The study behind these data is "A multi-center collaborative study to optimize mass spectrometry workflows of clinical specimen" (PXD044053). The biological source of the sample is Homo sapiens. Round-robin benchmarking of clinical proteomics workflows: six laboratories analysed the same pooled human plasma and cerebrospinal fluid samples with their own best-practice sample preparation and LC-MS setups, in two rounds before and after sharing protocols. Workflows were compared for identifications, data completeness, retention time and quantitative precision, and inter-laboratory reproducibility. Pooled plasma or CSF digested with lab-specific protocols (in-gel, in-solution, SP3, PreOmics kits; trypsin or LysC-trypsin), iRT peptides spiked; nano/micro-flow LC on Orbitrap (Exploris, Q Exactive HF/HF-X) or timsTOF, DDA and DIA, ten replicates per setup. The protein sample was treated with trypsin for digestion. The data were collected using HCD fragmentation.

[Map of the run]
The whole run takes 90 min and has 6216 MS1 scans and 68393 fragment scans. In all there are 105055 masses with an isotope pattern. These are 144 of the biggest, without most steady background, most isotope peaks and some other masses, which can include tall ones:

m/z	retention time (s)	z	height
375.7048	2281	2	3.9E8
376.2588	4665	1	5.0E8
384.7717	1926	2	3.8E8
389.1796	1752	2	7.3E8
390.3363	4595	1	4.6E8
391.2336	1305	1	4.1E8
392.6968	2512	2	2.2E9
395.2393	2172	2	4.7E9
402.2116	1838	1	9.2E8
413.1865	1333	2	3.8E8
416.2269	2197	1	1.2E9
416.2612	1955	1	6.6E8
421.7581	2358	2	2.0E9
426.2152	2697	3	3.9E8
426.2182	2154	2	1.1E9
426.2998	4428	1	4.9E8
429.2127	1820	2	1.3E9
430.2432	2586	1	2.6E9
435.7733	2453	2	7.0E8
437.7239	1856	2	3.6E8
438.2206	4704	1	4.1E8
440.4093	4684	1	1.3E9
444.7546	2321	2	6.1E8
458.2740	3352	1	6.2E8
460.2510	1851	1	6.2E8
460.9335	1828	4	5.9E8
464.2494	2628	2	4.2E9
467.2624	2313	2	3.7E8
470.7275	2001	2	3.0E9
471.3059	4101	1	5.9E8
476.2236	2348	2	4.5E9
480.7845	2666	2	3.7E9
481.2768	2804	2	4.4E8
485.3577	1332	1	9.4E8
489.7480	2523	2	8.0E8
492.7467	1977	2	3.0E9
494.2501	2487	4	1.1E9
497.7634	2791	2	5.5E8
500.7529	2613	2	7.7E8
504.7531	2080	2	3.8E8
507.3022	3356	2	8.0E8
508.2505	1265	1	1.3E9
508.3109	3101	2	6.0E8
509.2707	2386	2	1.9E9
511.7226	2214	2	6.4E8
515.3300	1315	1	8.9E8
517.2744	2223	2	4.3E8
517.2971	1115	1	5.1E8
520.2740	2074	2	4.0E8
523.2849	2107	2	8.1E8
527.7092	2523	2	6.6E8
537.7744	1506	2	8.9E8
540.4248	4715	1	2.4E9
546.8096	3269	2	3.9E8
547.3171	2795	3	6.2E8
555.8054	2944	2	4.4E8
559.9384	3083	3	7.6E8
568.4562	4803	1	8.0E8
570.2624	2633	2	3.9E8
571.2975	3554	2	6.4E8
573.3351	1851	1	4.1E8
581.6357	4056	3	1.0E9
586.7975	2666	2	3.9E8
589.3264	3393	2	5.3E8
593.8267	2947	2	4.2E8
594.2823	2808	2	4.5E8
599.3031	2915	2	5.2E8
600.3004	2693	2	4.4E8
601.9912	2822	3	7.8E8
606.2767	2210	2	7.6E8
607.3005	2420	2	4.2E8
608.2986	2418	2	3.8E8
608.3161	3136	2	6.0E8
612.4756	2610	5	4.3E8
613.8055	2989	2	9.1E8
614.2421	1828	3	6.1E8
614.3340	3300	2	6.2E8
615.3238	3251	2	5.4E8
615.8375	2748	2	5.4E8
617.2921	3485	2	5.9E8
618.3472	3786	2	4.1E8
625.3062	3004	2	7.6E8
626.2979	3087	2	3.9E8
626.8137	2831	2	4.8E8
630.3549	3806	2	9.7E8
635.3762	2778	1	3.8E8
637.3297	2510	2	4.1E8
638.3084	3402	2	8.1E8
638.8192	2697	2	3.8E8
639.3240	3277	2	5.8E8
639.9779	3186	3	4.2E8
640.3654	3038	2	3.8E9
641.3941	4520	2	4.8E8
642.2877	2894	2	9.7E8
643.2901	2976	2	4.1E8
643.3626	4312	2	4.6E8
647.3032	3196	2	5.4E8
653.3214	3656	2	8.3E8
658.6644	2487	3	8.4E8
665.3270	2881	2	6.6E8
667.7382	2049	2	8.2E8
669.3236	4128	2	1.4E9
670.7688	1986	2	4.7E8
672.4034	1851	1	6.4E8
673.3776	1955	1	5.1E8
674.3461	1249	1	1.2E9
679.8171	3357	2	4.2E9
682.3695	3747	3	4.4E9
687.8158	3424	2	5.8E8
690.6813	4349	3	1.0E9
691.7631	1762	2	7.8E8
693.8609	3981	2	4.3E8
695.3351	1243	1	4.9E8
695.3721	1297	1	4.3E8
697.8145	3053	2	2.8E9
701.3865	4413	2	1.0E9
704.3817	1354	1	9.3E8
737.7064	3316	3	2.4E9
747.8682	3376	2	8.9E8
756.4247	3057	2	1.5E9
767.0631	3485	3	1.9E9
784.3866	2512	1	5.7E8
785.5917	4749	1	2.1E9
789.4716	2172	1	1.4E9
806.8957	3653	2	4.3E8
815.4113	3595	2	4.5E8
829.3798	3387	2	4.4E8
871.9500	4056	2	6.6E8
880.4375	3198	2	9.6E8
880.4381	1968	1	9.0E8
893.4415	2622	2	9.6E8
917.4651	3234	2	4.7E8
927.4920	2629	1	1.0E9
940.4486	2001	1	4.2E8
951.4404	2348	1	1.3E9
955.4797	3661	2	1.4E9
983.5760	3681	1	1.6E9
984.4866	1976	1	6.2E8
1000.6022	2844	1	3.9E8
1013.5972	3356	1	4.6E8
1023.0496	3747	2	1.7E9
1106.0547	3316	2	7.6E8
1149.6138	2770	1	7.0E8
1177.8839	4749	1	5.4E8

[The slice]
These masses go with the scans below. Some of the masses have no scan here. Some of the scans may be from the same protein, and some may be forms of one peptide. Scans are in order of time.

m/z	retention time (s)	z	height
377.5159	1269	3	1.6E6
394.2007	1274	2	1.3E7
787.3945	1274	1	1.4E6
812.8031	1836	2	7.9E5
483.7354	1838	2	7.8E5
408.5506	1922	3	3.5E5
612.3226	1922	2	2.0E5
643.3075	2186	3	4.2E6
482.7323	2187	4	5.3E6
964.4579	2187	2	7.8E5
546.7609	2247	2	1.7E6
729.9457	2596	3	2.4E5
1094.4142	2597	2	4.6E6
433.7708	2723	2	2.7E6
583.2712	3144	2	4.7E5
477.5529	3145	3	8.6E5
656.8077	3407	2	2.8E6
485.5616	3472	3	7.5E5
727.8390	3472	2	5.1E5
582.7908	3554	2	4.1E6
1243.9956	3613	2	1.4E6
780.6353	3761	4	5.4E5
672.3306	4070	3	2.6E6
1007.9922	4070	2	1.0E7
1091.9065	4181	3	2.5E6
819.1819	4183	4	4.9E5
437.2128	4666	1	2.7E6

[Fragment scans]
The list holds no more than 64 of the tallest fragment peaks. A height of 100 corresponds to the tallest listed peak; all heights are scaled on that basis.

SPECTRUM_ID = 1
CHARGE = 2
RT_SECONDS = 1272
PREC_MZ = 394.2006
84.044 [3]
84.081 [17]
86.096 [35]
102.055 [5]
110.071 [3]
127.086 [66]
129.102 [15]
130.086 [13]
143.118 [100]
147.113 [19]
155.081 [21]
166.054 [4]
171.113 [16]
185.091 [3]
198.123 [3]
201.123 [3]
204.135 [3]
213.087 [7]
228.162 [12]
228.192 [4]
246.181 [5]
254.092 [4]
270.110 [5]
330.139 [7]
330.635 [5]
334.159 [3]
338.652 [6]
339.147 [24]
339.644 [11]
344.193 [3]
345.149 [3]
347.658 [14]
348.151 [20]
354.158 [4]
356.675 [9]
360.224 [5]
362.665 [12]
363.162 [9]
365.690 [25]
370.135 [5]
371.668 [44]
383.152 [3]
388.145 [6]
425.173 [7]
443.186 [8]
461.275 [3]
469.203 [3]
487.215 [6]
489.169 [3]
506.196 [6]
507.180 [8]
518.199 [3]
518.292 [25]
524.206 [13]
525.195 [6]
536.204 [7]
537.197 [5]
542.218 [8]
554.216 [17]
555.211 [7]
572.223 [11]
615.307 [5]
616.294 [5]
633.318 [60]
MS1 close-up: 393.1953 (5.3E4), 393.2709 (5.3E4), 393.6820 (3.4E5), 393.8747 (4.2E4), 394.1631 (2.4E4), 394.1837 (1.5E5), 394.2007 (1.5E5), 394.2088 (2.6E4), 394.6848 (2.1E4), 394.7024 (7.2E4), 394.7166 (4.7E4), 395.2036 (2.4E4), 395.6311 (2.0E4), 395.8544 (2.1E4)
Peak identities: y1 at 147.113 | y2 at 246.181 | y3 at 360.224 | y4 at 461.275 | y5 at 518.292 | y6 at 633.318 | y7^2 at 365.690 | b2 at 155.081 | b3 at 270.110 | b6 at 542.218 | y1-18 at 129.102 | y1-17 at 130.086 | y6-18 at 615.307 | y6-17 at 616.294 | b6-18 at 524.206 | b6-17 at 525.195 | a2 at 127.086 | internal-DGTN at 388.145 | immonium K-17 at 84.081
Top candidate: GPDGTNVK (99%)

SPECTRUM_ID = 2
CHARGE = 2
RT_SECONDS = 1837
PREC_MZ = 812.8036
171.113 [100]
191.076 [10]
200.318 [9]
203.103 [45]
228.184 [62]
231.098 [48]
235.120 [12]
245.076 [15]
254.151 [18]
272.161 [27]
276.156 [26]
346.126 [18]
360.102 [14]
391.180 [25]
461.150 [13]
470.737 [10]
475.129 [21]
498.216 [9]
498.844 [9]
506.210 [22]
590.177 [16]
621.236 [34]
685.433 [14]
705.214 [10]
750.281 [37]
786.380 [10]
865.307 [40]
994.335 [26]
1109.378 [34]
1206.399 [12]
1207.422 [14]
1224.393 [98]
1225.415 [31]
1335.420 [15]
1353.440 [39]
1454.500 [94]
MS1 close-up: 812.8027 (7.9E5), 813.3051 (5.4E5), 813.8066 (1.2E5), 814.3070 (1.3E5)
Peak identities: y2 at 276.156 | y3 at 391.180 | y4 at 506.210 | y5 at 621.236 | y6 at 750.281 | y7 at 865.307 | y9 at 1109.378 | y10 at 1224.393 | y11 at 1353.440 | y12 at 1454.500 | b2 at 171.113 | b3 at 272.161 | y10-18 at 1206.399 | b3-18 at 254.151 | b5-18 at 498.216 | internal-TE-28 at 203.103 | internal-TE at 231.098 | internal-ED at 245.076 | internal-TED at 346.126 | internal-EDD at 360.102 | internal-TEDD at 461.150 | internal-DDED at 475.129
Top candidate: AVTEDDEDEDDDKE (99%)

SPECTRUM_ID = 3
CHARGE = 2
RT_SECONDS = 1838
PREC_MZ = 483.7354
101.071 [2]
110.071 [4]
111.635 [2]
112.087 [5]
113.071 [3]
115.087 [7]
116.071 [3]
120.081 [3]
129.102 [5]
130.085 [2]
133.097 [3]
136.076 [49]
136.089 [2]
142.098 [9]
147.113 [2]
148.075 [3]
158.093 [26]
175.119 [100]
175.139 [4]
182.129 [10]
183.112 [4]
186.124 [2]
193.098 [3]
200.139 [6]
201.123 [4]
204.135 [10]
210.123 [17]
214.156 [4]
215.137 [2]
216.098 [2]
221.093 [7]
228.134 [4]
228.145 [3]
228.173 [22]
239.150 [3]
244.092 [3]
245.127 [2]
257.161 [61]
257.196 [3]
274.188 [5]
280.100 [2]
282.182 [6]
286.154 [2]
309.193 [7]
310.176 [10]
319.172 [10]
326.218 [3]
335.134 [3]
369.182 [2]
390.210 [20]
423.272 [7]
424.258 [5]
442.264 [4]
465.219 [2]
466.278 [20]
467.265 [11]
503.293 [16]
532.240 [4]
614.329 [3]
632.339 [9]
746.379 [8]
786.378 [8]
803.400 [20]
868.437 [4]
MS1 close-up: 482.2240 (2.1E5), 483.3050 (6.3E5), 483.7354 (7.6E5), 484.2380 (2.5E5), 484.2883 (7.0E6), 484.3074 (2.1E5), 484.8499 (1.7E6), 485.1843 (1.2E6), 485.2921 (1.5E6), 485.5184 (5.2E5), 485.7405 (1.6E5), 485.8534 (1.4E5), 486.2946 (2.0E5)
Peak identities: y1 at 175.119 | y3 at 319.172 | y4 at 390.210 | y5 at 503.293 | y6 at 632.339 | y7 at 746.379 | y8 at 803.400 | b2 at 221.093 | b3 at 335.134 | y1-17 at 158.093 | y2-17 at 245.127 | y6-18 at 614.329 | y8-17 at 786.378 | a2 at 193.098 | internal-AGS at 216.098 | internal-NE at 244.092 | immonium R-17 at 112.087 | immonium Y at 136.076
Top candidate: YGNELAGSR (99%)

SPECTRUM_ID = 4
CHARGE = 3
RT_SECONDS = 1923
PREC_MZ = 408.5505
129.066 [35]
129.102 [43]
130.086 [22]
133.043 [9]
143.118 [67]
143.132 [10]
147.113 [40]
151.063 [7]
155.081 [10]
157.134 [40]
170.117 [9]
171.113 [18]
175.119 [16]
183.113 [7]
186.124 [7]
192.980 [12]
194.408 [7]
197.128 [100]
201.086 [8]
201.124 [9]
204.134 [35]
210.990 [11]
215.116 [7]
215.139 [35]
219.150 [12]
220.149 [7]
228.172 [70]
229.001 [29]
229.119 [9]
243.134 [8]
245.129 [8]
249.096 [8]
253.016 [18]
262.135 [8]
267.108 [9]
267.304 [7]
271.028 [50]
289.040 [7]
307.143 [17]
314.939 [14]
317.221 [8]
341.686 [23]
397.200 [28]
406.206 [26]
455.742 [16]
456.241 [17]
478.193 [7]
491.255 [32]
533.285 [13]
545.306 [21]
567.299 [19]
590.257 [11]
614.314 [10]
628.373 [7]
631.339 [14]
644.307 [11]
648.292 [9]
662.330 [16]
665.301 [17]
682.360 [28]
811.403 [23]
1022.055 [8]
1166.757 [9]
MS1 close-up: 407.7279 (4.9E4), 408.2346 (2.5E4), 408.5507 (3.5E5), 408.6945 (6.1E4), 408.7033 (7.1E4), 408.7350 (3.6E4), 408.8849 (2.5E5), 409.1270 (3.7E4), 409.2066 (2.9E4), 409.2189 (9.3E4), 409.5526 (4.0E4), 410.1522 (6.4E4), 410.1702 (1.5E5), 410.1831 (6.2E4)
Peak identities: y1 at 147.113 | y2 at 204.134 | y3 at 317.221 | y5 at 545.306 | y6 at 682.360 | y6^2 at 341.686 | y7 at 811.403 | y7^2 at 406.206 | y8^2 at 455.742 | y9^2 at 491.255 | b2 at 243.134 | b7^2 at 397.200 | y1-18 at 129.102 | y1-17 at 130.086 | y2-18 at 186.124 | a2 at 215.139 | y8^2 iso1 at 456.241
Top candidate: EIAVEHNNLGK (99%)

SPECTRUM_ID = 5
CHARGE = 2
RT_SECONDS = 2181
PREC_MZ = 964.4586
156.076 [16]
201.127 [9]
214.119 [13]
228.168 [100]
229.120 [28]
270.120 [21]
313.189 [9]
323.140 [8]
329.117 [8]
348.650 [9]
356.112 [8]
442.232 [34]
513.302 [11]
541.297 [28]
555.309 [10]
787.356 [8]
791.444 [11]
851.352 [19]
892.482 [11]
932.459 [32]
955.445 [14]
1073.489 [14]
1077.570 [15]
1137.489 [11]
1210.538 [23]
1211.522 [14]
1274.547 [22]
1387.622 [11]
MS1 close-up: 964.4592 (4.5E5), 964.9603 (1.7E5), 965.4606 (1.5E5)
Peak identities: y1 at 156.076 | y2 at 270.120 | y7 at 851.352 | y10 at 1137.489 | y11 at 1274.547 | y12 at 1387.622 | b2 at 229.120 | b4 at 442.232 | b5 at 541.297 | b7 at 791.444 | b8 at 892.482 | b10 at 1077.570 | y7-64 at 787.356 | y11-64 at 1210.538 | a2 at 201.127 | a5 at 513.302 | precursor-64^2 at 932.459 | precursor-18^2 at 955.445 | internal-VN at 214.119 | internal-VNV at 313.189
Top candidate: VEVNVIHTANPM[+15.9949]EHANH (85%); VEVNVIHTANP[+15.9949]MEHANH (10%)
The doubt is over which residue is modified.

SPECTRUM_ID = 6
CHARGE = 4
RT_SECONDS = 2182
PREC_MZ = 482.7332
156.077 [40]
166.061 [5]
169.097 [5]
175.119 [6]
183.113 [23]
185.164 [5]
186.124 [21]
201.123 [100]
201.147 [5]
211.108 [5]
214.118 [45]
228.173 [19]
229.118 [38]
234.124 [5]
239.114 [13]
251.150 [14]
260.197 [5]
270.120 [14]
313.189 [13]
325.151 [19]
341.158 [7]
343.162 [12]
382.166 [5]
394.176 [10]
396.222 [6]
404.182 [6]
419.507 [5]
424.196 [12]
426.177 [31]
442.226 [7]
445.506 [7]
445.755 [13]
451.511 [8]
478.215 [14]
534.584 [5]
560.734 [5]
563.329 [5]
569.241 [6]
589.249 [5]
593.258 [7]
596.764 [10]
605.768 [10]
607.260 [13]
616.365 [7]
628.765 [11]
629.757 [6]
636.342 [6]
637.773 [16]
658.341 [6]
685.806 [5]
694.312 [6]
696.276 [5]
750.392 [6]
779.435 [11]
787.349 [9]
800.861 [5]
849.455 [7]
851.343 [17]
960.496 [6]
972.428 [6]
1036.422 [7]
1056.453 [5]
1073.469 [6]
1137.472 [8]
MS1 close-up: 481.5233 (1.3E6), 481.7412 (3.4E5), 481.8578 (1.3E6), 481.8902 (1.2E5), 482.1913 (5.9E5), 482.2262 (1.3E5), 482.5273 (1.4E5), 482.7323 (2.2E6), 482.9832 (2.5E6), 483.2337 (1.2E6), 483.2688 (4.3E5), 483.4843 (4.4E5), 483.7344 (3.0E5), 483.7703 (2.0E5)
Same neutral mass as scan 5, in a different charge state and at about the same time. Shared peaks include scan 5's b2, b4, y1, y2, y7 and y10.
Peak identities: y1 at 156.077 | y2 at 270.120 | y3 at 341.158 | y4 at 478.215 | y5 at 607.260 | y7 at 851.343 | y7^2 at 426.177 | y9 at 1036.422 | y10 at 1137.472 | y10^2 at 569.241 | y11^2 at 637.773 | y12^2 at 694.312 | y14^2 at 800.861 | b2 at 229.118 | b4 at 442.226 | b7^2 at 396.222 | y5-18 at 589.249 | y7-64 at 787.349 | y7-64^2 at 394.176 | y9-64 at 972.428 | y10-64 at 1073.469 | y10-17^2 at 560.734 | y11-64^2 at 605.768 | y11-18^2 at 628.765 | y12-17^2 at 685.806 | b2-18 at 211.108 | a2 at 201.123 | internal-VN-28 at 186.124 | internal-VN at 214.118 | internal-HT at 239.114 | internal-IH at 251.150 | internal-VNV at 313.189 | internal-EVN-18 at 325.151 | internal-EVN at 343.162 | internal-HTAN at 424.196 | internal-PM[+15.9949]EHAN at 696.276
Top candidate: VEVNVIHTANPM[+15.9949]EHANH (85%); VEVNVIHTANP[+15.9949]MEHANH (15%)
The doubt is over which residue is modified.

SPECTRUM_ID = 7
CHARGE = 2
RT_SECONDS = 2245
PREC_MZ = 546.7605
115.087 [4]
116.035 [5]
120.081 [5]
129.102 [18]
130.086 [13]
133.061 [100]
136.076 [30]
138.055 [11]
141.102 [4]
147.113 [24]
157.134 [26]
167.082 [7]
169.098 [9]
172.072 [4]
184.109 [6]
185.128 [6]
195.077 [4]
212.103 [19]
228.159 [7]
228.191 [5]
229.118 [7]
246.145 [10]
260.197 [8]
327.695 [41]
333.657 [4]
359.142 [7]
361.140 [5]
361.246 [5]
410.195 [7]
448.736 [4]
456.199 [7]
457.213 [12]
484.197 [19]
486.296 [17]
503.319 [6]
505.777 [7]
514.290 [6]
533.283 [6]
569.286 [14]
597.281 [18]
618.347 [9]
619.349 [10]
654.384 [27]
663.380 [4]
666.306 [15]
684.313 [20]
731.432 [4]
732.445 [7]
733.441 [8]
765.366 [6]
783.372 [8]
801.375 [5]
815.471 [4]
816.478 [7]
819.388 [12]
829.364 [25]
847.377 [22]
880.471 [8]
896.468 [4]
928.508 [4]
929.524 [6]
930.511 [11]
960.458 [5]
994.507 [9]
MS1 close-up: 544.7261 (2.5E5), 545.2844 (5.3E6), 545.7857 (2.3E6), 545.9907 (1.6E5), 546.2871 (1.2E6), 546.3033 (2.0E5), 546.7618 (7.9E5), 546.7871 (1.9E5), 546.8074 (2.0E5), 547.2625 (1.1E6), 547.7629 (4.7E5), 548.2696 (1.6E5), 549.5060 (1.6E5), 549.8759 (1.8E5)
Peak identities: y1 at 133.061 | y2 at 246.145 | b4 at 484.197 | b5 at 597.281 | b6 at 684.313 | b7 at 847.377 | b8 at 960.458 | y1-17 at 116.035 | y2-17 at 229.118 | b5-64 at 533.283 | b6-18 at 666.306 | b6-18^2 at 333.657 | b7-18 at 829.364 | b8-64 at 896.468 | a4 at 456.199 | a5 at 569.286 | immonium Y at 136.076
Top candidate: AM[+15.9949]QHISYLN (95%)

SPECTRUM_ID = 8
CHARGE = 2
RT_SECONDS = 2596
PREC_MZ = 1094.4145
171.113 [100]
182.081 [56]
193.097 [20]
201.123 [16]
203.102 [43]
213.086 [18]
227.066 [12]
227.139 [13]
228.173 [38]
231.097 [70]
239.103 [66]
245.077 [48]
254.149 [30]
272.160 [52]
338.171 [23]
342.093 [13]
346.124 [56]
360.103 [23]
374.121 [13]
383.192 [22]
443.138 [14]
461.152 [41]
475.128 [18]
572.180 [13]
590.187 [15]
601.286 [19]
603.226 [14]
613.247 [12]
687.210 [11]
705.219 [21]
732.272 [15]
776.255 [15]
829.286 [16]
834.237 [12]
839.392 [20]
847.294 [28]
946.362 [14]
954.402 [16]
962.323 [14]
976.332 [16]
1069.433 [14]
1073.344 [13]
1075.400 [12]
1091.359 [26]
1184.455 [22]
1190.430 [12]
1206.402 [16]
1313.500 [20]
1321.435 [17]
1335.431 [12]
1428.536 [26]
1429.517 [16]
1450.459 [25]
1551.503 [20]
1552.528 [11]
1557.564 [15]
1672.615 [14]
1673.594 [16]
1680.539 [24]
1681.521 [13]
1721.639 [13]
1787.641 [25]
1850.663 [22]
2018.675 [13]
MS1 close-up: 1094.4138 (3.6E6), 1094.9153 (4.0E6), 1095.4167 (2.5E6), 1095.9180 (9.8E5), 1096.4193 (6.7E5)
Against scan 2, this peptide measures about 563.22 Da heavier. Shared peaks include scan 2's b2 and b3. Shifted by that mass: that scan's y2 to 839.392 (y7 here), y3 to 954.402 (y8 here), y4 to 1069.433 (y9 here), y5 to 1184.455 (y10 here), y6 to 1313.500 (y11 here).
Peak identities: y1 at 182.081 | y2 at 239.103 | y3 at 338.171 | y7 at 839.392 | y8 at 954.402 | y9 at 1069.433 | y10 at 1184.455 | y11 at 1313.500 | y12 at 1428.536 | y13 at 1557.564 | y14 at 1672.615 | y15 at 1787.641 | b2 at 171.113 | b3 at 272.160 | b15 at 1721.639 | b16 at 1850.663 | b3-18 at 254.149 | b4-18 at 383.192 | b6-18 at 613.247 | internal-EDD-18 at 342.093 | internal-TED at 346.124 | internal-EDD at 360.103 | internal-EDE at 374.121 | internal-TEDD at 461.152 | internal-DDED at 475.128
Top candidate: AVTEDDEDEDDDKEDEVGY (99%)

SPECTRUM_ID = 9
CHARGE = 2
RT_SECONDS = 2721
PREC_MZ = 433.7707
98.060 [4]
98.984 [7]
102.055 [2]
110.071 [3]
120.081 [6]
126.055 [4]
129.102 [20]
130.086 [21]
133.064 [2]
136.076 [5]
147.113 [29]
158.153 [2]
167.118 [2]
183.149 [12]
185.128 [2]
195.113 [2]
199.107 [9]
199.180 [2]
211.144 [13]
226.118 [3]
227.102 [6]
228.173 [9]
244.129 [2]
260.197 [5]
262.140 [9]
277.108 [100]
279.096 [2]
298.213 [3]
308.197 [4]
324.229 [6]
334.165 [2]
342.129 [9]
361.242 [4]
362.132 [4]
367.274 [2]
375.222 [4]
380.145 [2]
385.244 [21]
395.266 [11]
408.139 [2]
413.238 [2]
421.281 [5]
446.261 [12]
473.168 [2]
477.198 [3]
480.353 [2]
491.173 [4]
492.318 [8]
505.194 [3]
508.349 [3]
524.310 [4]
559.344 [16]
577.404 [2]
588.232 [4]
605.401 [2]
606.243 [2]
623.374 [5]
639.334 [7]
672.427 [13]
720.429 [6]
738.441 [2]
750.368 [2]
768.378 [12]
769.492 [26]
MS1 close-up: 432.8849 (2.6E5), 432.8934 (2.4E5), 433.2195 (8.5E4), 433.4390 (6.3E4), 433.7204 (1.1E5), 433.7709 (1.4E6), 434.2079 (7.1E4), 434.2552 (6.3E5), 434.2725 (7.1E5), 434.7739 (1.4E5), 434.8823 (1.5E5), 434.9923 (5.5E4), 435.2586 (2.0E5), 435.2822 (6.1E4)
Peak identities: y1 at 147.113 | y2 at 262.140 | y3 at 375.222 | y4 at 446.261 | y5 at 559.344 | y6 at 672.427 | y7^2 at 385.244 | b2 at 195.113 | b3 at 308.197 | b4 at 421.281 | b5 at 492.318 | b6 at 605.401 | b7 at 720.429 | y1-18 at 129.102 | y1-17 at 130.086 | y2-18 at 244.129 | a2 at 167.118 | a6 at 577.404 | internal-LIA at 298.213 | internal-PLI at 324.229 | internal-PLIA at 395.266 | internal-IALD at 413.238 | internal-PLIAL at 508.349 | internal-PLIALD at 623.374
Top candidate: PPLIALDK (99%)

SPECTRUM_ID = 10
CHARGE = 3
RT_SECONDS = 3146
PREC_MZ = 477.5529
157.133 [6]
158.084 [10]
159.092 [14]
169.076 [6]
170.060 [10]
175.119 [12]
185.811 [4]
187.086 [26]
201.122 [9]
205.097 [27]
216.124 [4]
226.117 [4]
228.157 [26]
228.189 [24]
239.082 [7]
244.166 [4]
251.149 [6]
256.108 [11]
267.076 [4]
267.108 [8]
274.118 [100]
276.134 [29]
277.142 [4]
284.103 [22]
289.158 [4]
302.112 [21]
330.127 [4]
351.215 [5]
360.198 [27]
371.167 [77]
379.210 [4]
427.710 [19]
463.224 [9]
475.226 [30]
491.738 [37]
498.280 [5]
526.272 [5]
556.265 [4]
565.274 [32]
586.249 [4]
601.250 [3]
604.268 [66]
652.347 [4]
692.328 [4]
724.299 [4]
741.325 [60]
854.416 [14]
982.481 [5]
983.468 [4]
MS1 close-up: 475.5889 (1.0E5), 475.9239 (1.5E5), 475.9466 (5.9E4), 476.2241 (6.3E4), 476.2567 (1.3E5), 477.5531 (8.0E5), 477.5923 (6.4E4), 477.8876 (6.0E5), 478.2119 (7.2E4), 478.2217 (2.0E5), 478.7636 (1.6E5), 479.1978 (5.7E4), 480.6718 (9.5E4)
Peak identities: y1 at 175.119 | y2 at 289.158 | y3 at 360.198 | y4 at 475.226 | y5 at 604.268 | y6 at 741.325 | y6^2 at 371.167 | y7 at 854.416 | y7^2 at 427.710 | y8^2 at 463.224 | y9 at 982.481 | y9^2 at 491.738 | y10^2 at 565.274 | b2 at 302.112 | y5-18 at 586.249 | y6-17 at 724.299 | y10-18^2 at 556.265 | b2-18 at 284.103 | a2 at 274.118 | internal-FG at 205.097 | internal-LH at 251.149 | internal-HE at 267.108 | internal-FGA at 276.134 | internal-GALH at 379.210 | immonium W at 159.092
Top candidate: DWFGALHEDANR (99%)

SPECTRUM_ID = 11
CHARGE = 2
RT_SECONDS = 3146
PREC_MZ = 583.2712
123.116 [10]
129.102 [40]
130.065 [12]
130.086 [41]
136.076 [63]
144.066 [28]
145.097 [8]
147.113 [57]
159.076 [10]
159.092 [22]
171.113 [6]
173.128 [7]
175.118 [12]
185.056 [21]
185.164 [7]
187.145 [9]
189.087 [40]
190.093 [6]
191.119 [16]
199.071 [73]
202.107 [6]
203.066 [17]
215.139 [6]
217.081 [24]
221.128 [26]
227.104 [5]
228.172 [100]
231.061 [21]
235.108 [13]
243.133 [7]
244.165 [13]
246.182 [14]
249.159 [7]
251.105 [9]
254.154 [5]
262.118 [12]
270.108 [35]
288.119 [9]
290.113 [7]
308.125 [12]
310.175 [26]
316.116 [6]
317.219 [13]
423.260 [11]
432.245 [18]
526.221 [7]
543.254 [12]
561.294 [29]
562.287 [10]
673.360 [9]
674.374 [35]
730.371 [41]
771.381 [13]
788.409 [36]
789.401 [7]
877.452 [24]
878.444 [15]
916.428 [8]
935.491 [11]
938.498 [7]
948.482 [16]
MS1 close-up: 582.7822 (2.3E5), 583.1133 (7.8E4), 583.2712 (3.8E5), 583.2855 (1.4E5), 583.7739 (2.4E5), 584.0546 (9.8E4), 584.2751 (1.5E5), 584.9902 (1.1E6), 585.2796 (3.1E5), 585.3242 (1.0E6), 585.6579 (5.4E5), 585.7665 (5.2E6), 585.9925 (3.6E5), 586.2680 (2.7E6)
Peak identities: y1 at 147.113 | y2 at 246.182 | y3 at 317.219 | y4 at 432.245 | y5 at 561.294 | y6 at 674.374 | y7 at 788.409 | y8 at 935.491 | b2 at 231.061 | y1-18 at 129.102 | y1-17 at 130.086 | y2-18 at 228.172 | y7-17 at 771.381 | a2 at 203.066 | internal-EDA at 316.116
Top candidate: DDFNLEDAVK (99%)

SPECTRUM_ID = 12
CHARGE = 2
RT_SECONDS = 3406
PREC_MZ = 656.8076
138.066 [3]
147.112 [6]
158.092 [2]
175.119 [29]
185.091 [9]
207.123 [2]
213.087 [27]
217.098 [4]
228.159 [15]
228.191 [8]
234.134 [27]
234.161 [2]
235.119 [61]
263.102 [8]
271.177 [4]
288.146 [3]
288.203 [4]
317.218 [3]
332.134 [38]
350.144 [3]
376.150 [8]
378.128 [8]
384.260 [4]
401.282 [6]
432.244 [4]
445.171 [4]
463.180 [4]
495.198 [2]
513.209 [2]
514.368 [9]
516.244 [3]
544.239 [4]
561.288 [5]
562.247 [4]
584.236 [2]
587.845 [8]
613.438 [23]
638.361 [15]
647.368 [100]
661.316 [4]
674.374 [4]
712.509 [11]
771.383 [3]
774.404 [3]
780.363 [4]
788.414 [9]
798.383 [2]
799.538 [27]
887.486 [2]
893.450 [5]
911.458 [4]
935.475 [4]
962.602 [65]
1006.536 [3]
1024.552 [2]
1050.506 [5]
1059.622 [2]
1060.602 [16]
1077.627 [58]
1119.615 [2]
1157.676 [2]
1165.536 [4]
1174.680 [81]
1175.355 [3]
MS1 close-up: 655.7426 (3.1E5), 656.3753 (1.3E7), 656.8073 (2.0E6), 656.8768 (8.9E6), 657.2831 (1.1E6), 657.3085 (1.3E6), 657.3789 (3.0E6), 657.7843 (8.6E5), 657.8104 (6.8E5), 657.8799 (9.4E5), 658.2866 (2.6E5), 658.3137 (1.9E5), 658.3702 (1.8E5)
Against scan 11, this peptide measures about 147.07 Da heavier. The peaks in common include scan 11's y1, y3, y4, y5, y6, y7 and y8. Moved by the same mass: scan 11's b2 to 378.128 (b3 here).
Peak identities: y1 at 147.112 | y3 at 317.218 | y4 at 432.244 | y5 at 561.288 | y6 at 674.374 | y7 at 788.414 | y8 at 935.475 | y9 at 1050.506 | y10 at 1165.536 | b2 at 263.102 | b3 at 378.128 | y7-17 at 771.383
Top candidate: FDDFNLEDAVK (90%)

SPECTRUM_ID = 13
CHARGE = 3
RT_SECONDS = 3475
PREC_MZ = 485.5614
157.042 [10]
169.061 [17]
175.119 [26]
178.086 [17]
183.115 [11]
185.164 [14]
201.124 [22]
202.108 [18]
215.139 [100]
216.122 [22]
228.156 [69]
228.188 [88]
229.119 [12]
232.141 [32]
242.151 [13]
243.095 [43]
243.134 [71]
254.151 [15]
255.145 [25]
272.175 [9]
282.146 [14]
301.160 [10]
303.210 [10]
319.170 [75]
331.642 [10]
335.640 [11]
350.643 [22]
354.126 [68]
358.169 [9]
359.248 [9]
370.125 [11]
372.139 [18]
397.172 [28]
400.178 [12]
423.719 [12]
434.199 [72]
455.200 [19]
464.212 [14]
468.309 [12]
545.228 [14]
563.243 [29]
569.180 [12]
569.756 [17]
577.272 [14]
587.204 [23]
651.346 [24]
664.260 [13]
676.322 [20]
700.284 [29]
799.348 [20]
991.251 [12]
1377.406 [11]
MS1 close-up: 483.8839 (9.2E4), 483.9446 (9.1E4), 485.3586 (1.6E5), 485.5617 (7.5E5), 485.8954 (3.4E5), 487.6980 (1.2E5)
Peak identities: y1 at 175.119 | y2 at 232.141 | y3 at 319.170 | y4 at 434.199 | y5 at 587.204 | y6 at 700.284 | y6^2 at 350.643 | y7 at 799.348 | y7^2 at 400.178 | y8^2 at 464.212 | y3-18 at 301.160 | y5-18 at 569.180 | y8-18^2 at 455.200 | y10-17^2 at 569.756 | b2-18 at 169.061 | b3-18 at 282.146 | b4-18 at 397.172
Top candidate: EGLDLQVLEDSGR with an aluminium ion in place of three protons (+23.958 Da); the site is not settled (90%)

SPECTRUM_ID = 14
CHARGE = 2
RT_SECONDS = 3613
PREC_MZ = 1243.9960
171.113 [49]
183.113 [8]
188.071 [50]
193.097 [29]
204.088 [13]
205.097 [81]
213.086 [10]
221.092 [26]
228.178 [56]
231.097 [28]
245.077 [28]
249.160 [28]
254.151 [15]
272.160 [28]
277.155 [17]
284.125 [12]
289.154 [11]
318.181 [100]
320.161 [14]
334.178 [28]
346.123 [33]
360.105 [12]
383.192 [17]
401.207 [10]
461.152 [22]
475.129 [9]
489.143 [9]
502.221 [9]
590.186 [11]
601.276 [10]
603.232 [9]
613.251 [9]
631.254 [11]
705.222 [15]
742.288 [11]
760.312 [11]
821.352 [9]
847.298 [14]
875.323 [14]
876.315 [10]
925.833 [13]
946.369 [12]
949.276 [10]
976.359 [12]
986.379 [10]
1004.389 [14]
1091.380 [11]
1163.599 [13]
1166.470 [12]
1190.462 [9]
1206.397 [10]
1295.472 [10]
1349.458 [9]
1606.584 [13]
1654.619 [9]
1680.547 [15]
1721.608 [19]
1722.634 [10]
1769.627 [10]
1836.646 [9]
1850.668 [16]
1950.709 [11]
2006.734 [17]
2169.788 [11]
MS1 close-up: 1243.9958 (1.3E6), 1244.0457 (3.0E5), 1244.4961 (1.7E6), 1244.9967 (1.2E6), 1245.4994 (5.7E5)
Compared with scan 8, the neutral mass is about 299.16 Da heavier. Recurring here: that scan's b2, b3, b15 and b16.
Peak identities: y1 at 205.097 | y2 at 318.181 | y16^2 at 986.379 | b2 at 171.113 | b3 at 272.160 | b4 at 401.207 | b6 at 631.254 | b7 at 760.312 | b8 at 875.323 | b9 at 1004.389 | b12 at 1349.458 | b14 at 1606.584 | b15 at 1721.608 | b16 at 1850.668 | b16^2 at 925.833 | b18 at 2006.734 | b19 at 2169.788 | b3-18 at 254.151 | b4-18 at 383.192 | b6-18 at 613.251 | b7-18 at 742.288 | internal-GY-28 at 193.097 | internal-TE-18 at 213.086 | internal-GY at 221.092 | internal-TE at 231.097 | internal-ED at 245.077 | internal-YI-28 at 249.160 | internal-YI at 277.155 | internal-VGY at 320.161 | internal-GYI at 334.178 | internal-TED at 346.123 | internal-EDD at 360.105 | internal-TEDD at 461.152 | internal-DDED at 475.129 | internal-EDDE at 489.143
Top candidate: AVTEDDEDEDDDKEDEVGYIW (99%)

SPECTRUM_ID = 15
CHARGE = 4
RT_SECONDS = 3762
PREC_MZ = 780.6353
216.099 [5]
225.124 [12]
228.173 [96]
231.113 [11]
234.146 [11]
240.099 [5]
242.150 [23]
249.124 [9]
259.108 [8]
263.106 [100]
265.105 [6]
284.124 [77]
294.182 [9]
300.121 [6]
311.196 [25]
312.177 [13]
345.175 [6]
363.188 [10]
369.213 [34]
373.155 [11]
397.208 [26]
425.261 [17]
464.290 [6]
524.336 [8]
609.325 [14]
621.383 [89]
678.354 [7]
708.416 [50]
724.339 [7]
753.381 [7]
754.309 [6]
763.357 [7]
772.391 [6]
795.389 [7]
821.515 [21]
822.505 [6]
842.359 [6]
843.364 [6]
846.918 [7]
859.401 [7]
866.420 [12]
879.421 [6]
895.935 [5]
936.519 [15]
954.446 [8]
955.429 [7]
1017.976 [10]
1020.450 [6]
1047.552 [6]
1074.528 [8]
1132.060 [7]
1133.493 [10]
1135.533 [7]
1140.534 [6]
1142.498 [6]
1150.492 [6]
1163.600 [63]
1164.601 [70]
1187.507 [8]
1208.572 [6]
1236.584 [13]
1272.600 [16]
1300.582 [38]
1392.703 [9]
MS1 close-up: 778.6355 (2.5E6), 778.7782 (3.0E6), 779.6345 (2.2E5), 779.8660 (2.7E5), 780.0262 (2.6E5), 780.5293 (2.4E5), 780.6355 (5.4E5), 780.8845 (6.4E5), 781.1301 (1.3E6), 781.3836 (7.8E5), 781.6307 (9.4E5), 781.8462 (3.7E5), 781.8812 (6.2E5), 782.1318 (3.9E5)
Peak identities: y2 at 312.177 | y3 at 425.261 | y4 at 524.336 | y5 at 621.383 | y5^2 at 311.196 | y6 at 708.416 | y8 at 936.519 | y12^2 at 678.354 | y18^2 at 1017.976 | y19^2 at 1074.528 | b2 at 242.150 | b7 at 859.401 | y9-17 at 1047.552 | y22-17^2 at 1272.600 | b2-17 at 225.124 | b7-17 at 842.359 | b7-17 iso1 at 843.364
Top candidate: LQETSNWLLSQQQADGSFQDLSPVIHR and a sodium ion in place of a proton (+21.982 Da), position not fixed by the fragments (40%)

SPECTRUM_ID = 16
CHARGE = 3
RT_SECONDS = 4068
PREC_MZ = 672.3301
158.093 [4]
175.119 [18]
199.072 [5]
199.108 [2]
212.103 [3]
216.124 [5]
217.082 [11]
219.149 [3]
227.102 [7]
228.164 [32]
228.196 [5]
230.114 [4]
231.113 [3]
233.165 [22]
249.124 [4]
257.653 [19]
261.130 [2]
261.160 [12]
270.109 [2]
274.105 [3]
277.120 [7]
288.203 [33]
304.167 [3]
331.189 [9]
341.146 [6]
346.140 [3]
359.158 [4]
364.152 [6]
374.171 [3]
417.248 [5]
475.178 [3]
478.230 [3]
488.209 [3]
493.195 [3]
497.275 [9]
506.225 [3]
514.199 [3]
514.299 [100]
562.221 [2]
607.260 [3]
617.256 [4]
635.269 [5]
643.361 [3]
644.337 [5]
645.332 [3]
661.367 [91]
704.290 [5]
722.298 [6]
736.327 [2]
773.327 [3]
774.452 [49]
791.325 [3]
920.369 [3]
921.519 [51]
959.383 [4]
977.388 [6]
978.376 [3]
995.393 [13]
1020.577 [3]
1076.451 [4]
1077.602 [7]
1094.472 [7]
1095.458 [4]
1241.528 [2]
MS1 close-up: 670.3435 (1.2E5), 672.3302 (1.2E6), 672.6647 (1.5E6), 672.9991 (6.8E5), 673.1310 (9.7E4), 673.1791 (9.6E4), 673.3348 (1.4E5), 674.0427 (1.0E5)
Peak identities: y1 at 175.119 | y2 at 288.203 | y3 at 417.248 | y4 at 514.299 | y4^2 at 257.653 | y5 at 661.367 | y5^2 at 331.189 | y6 at 774.452 | y7 at 921.519 | y8 at 1020.577 | y9 at 1077.602 | b3 at 230.114 | b4 at 359.158 | b5 at 506.225 | b6 at 635.269 | b7 at 722.298 | b10 at 995.393 | b11 at 1094.472 | b12 at 1241.528 | y1-17 at 158.093 | y4-17 at 497.275 | y5-18 at 643.361 | y5-17 at 644.337 | b3-18 at 212.103 | b4-18 at 341.146 | b5-18 at 488.209 | b6-18 at 617.256 | b7-18 at 704.290 | b8-18 at 791.325 | b9-18 at 920.369 | b10-18 at 977.388 | b11-18 at 1076.451 | a5 at 478.230 | internal-SE-18 at 199.072 | internal-PE-28 at 199.108 | internal-SE at 217.082 | internal-PE at 227.102 | internal-FL-28 at 233.165 | internal-EF-28 at 249.124 | internal-FL at 261.160 | internal-SEG at 274.105 | internal-EF at 277.120 | internal-GVF at 304.167 | internal-SEF-18 at 346.140 | internal-SEF at 364.152 | internal-FPE at 374.171 | internal-SEFE at 493.195
Top candidate: AASEFESSEGVFLFPELR (99%)

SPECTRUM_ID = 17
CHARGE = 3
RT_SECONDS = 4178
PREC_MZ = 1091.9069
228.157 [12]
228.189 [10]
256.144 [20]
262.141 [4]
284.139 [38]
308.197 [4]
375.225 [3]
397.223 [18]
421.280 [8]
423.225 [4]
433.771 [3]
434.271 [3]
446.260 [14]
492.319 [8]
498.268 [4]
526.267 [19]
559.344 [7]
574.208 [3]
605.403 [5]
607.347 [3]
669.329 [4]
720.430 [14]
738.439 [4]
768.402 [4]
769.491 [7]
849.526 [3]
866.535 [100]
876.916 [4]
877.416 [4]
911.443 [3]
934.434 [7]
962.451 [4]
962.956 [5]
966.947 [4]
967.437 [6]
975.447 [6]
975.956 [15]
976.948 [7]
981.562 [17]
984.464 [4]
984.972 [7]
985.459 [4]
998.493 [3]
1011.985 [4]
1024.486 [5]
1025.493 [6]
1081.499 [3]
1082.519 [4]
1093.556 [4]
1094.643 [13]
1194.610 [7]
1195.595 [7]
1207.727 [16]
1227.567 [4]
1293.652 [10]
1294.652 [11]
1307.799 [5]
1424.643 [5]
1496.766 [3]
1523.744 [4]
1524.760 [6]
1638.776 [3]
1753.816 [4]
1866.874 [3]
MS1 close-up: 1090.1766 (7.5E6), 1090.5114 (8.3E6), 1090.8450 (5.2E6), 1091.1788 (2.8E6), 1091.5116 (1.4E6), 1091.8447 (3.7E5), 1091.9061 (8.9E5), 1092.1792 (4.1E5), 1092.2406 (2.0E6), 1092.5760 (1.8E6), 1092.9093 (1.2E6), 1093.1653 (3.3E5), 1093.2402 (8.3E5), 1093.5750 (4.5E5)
Against scan 9, the neutral mass is about 2407.17 Da heavier. Recurring here: that scan's y2, y3, y4 and y5.
Peak identities: y2 at 262.141 | y3 at 375.225 | y4 at 446.260 | y5 at 559.344 | y7 at 769.491 | y8 at 866.535 | y8^2 at 433.771 | y9 at 981.562 | y10 at 1094.643 | y11 at 1207.727 | b2 at 284.139 | b3 at 397.223 | b4 at 526.267 | b8 at 1024.486 | b9 at 1081.499 | b10 at 1194.610 | b11 at 1293.652 | b13 at 1523.744 | b15^2 at 876.916 | b16 at 1866.874 | b17^2 at 984.464 | b17-18^2 at 975.447 | b17-17^2 at 975.956 | b18-17^2 at 1025.493 | b21-18^2 at 1195.595 | a2 at 256.144 | a4 at 498.268 | internal-PPL at 308.197 | internal-PPLI at 421.280 | internal-LDPP at 423.225 | internal-PPLIA at 492.319 | internal-PPLIAL at 605.403 | y8^2 iso1 at 434.271 | b15^2 iso1 at 877.416 | b17^2 iso1 at 984.972 | b11 iso1 at 1294.652 | b13 iso1 at 1524.760
Top candidate: PWLEPTYHGIVTENDNTVLLDPPLIALDK (99%)

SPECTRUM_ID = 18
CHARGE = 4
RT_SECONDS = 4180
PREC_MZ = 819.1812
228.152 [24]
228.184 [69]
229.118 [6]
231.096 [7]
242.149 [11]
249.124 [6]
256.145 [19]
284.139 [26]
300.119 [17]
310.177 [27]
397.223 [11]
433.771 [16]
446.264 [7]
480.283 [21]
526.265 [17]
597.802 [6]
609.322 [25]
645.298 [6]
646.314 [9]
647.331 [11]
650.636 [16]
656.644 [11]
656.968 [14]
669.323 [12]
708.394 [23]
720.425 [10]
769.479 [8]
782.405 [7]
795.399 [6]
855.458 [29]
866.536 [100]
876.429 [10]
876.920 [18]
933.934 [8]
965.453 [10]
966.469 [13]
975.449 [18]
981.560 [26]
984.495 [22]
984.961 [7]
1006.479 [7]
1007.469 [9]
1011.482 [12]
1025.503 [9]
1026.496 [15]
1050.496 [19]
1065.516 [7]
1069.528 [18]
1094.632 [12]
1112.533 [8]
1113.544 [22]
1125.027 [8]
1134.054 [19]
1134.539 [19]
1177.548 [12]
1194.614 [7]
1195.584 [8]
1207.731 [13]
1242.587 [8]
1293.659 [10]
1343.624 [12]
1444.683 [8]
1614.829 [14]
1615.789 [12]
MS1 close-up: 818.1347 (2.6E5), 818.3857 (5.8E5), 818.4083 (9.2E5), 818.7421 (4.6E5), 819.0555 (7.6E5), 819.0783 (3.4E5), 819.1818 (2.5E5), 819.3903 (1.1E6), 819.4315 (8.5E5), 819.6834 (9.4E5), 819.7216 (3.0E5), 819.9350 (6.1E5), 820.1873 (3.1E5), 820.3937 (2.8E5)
The same neutral mass as scan 17, in a different charge state and at about the same time. Recurring here: scan 17's b15^2, y4, y7, y8, y8^2, y9, y10 and y11.
Peak identities: y4 at 446.264 | y7 at 769.479 | y8 at 866.536 | y8^2 at 433.771 | y9 at 981.560 | y10 at 1094.632 | y11 at 1207.731 | b2 at 284.139 | b3 at 397.223 | b4 at 526.265 | b10^2 at 597.802 | b11 at 1293.659 | b11^2 at 647.331 | b15^2 at 876.920 | b16^2 at 933.934 | b8-18 at 1006.479 | b17-18^2 at 975.449 | b21-18^2 at 1195.584 | a2 at 256.145
Top candidate: PWLEPTYHGIVTENDNTVLLDPPLIALDK (90%)

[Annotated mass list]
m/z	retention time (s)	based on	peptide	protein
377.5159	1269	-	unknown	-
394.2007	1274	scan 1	GPDGTNVK	CLSTN1
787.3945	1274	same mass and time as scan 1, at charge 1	GPDGTNVK	CLSTN1
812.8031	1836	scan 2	AVTEDDEDEDDDKE	SPOCK1
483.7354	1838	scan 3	YGNELAGSR	SPOCK1
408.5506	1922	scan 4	EIAVEHNNLGK	SEMA6D
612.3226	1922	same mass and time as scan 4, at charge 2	EIAVEHNNLGK	SEMA6D
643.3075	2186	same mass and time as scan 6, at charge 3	VEVNVIHTANPM[+15.9949]EHANH (site uncertain)	CLSTN1
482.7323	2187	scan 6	VEVNVIHTANPM[+15.9949]EHANH (site uncertain)	CLSTN1
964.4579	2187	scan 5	VEVNVIHTANPM[+15.9949]EHANH (site uncertain)	CLSTN1
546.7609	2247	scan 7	AM[+15.9949]QHISYLN	CLSTN1
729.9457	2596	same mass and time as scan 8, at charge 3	AVTEDDEDEDDDKEDEVGY	SPOCK1
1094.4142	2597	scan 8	AVTEDDEDEDDDKEDEVGY	SPOCK1
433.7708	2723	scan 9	PPLIALDK	CLSTN1
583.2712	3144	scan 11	DDFNLEDAVK	CD99L2
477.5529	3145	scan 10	DWFGALHEDANR	SPOCK1
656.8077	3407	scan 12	FDDFNLEDAVK	CD99L2
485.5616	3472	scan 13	EGLDLQVLEDSGR, carrying an aluminium ion in place of three protons (+23.958 Da) at an undetermined site	CLSTN1
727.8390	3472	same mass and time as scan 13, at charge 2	EGLDLQVLEDSGR with an aluminium ion in place of three protons (+23.958 Da) (unlocalised)	CLSTN1
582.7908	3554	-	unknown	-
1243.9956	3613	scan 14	AVTEDDEDEDDDKEDEVGYIW	SPOCK1
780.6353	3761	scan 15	LQETSNWLLSQQQADGSFQDLSPVIHR + a sodium ion in place of a proton (+21.982 Da) (site open) (only a guess)	C4B, if the peptide is right
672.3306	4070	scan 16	AASEFESSEGVFLFPELR	CLSTN1
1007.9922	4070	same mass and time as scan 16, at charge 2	AASEFESSEGVFLFPELR	CLSTN1
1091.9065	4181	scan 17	PWLEPTYHGIVTENDNTVLLDPPLIALDK	CLSTN1
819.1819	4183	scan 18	PWLEPTYHGIVTENDNTVLLDPPLIALDK	CLSTN1
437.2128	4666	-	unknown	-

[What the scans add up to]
- Scans 1, 5, 6, 7, 9, 13, 16, 17 and 18: 7 peptides of Calsyntenin-1 (CLSTN1, O94985). These scans cover residues 36-64, 136-143, 563-575, 601-609, 666-683 and 808-824 of its 981 residues.
- Scans 2, 3, 8, 10 and 14: 5 peptides of Testican-1 (SPOCK1, Q08629). These scans cover residues 212-223, 361-369 and 419-439 of its 439 residues.
- Scans 11 and 12: 2 peptides of CD99 antigen-like protein 2 (CD99L2, Q8TCZ2). These scans cover residues 27-37 of its 262 residues.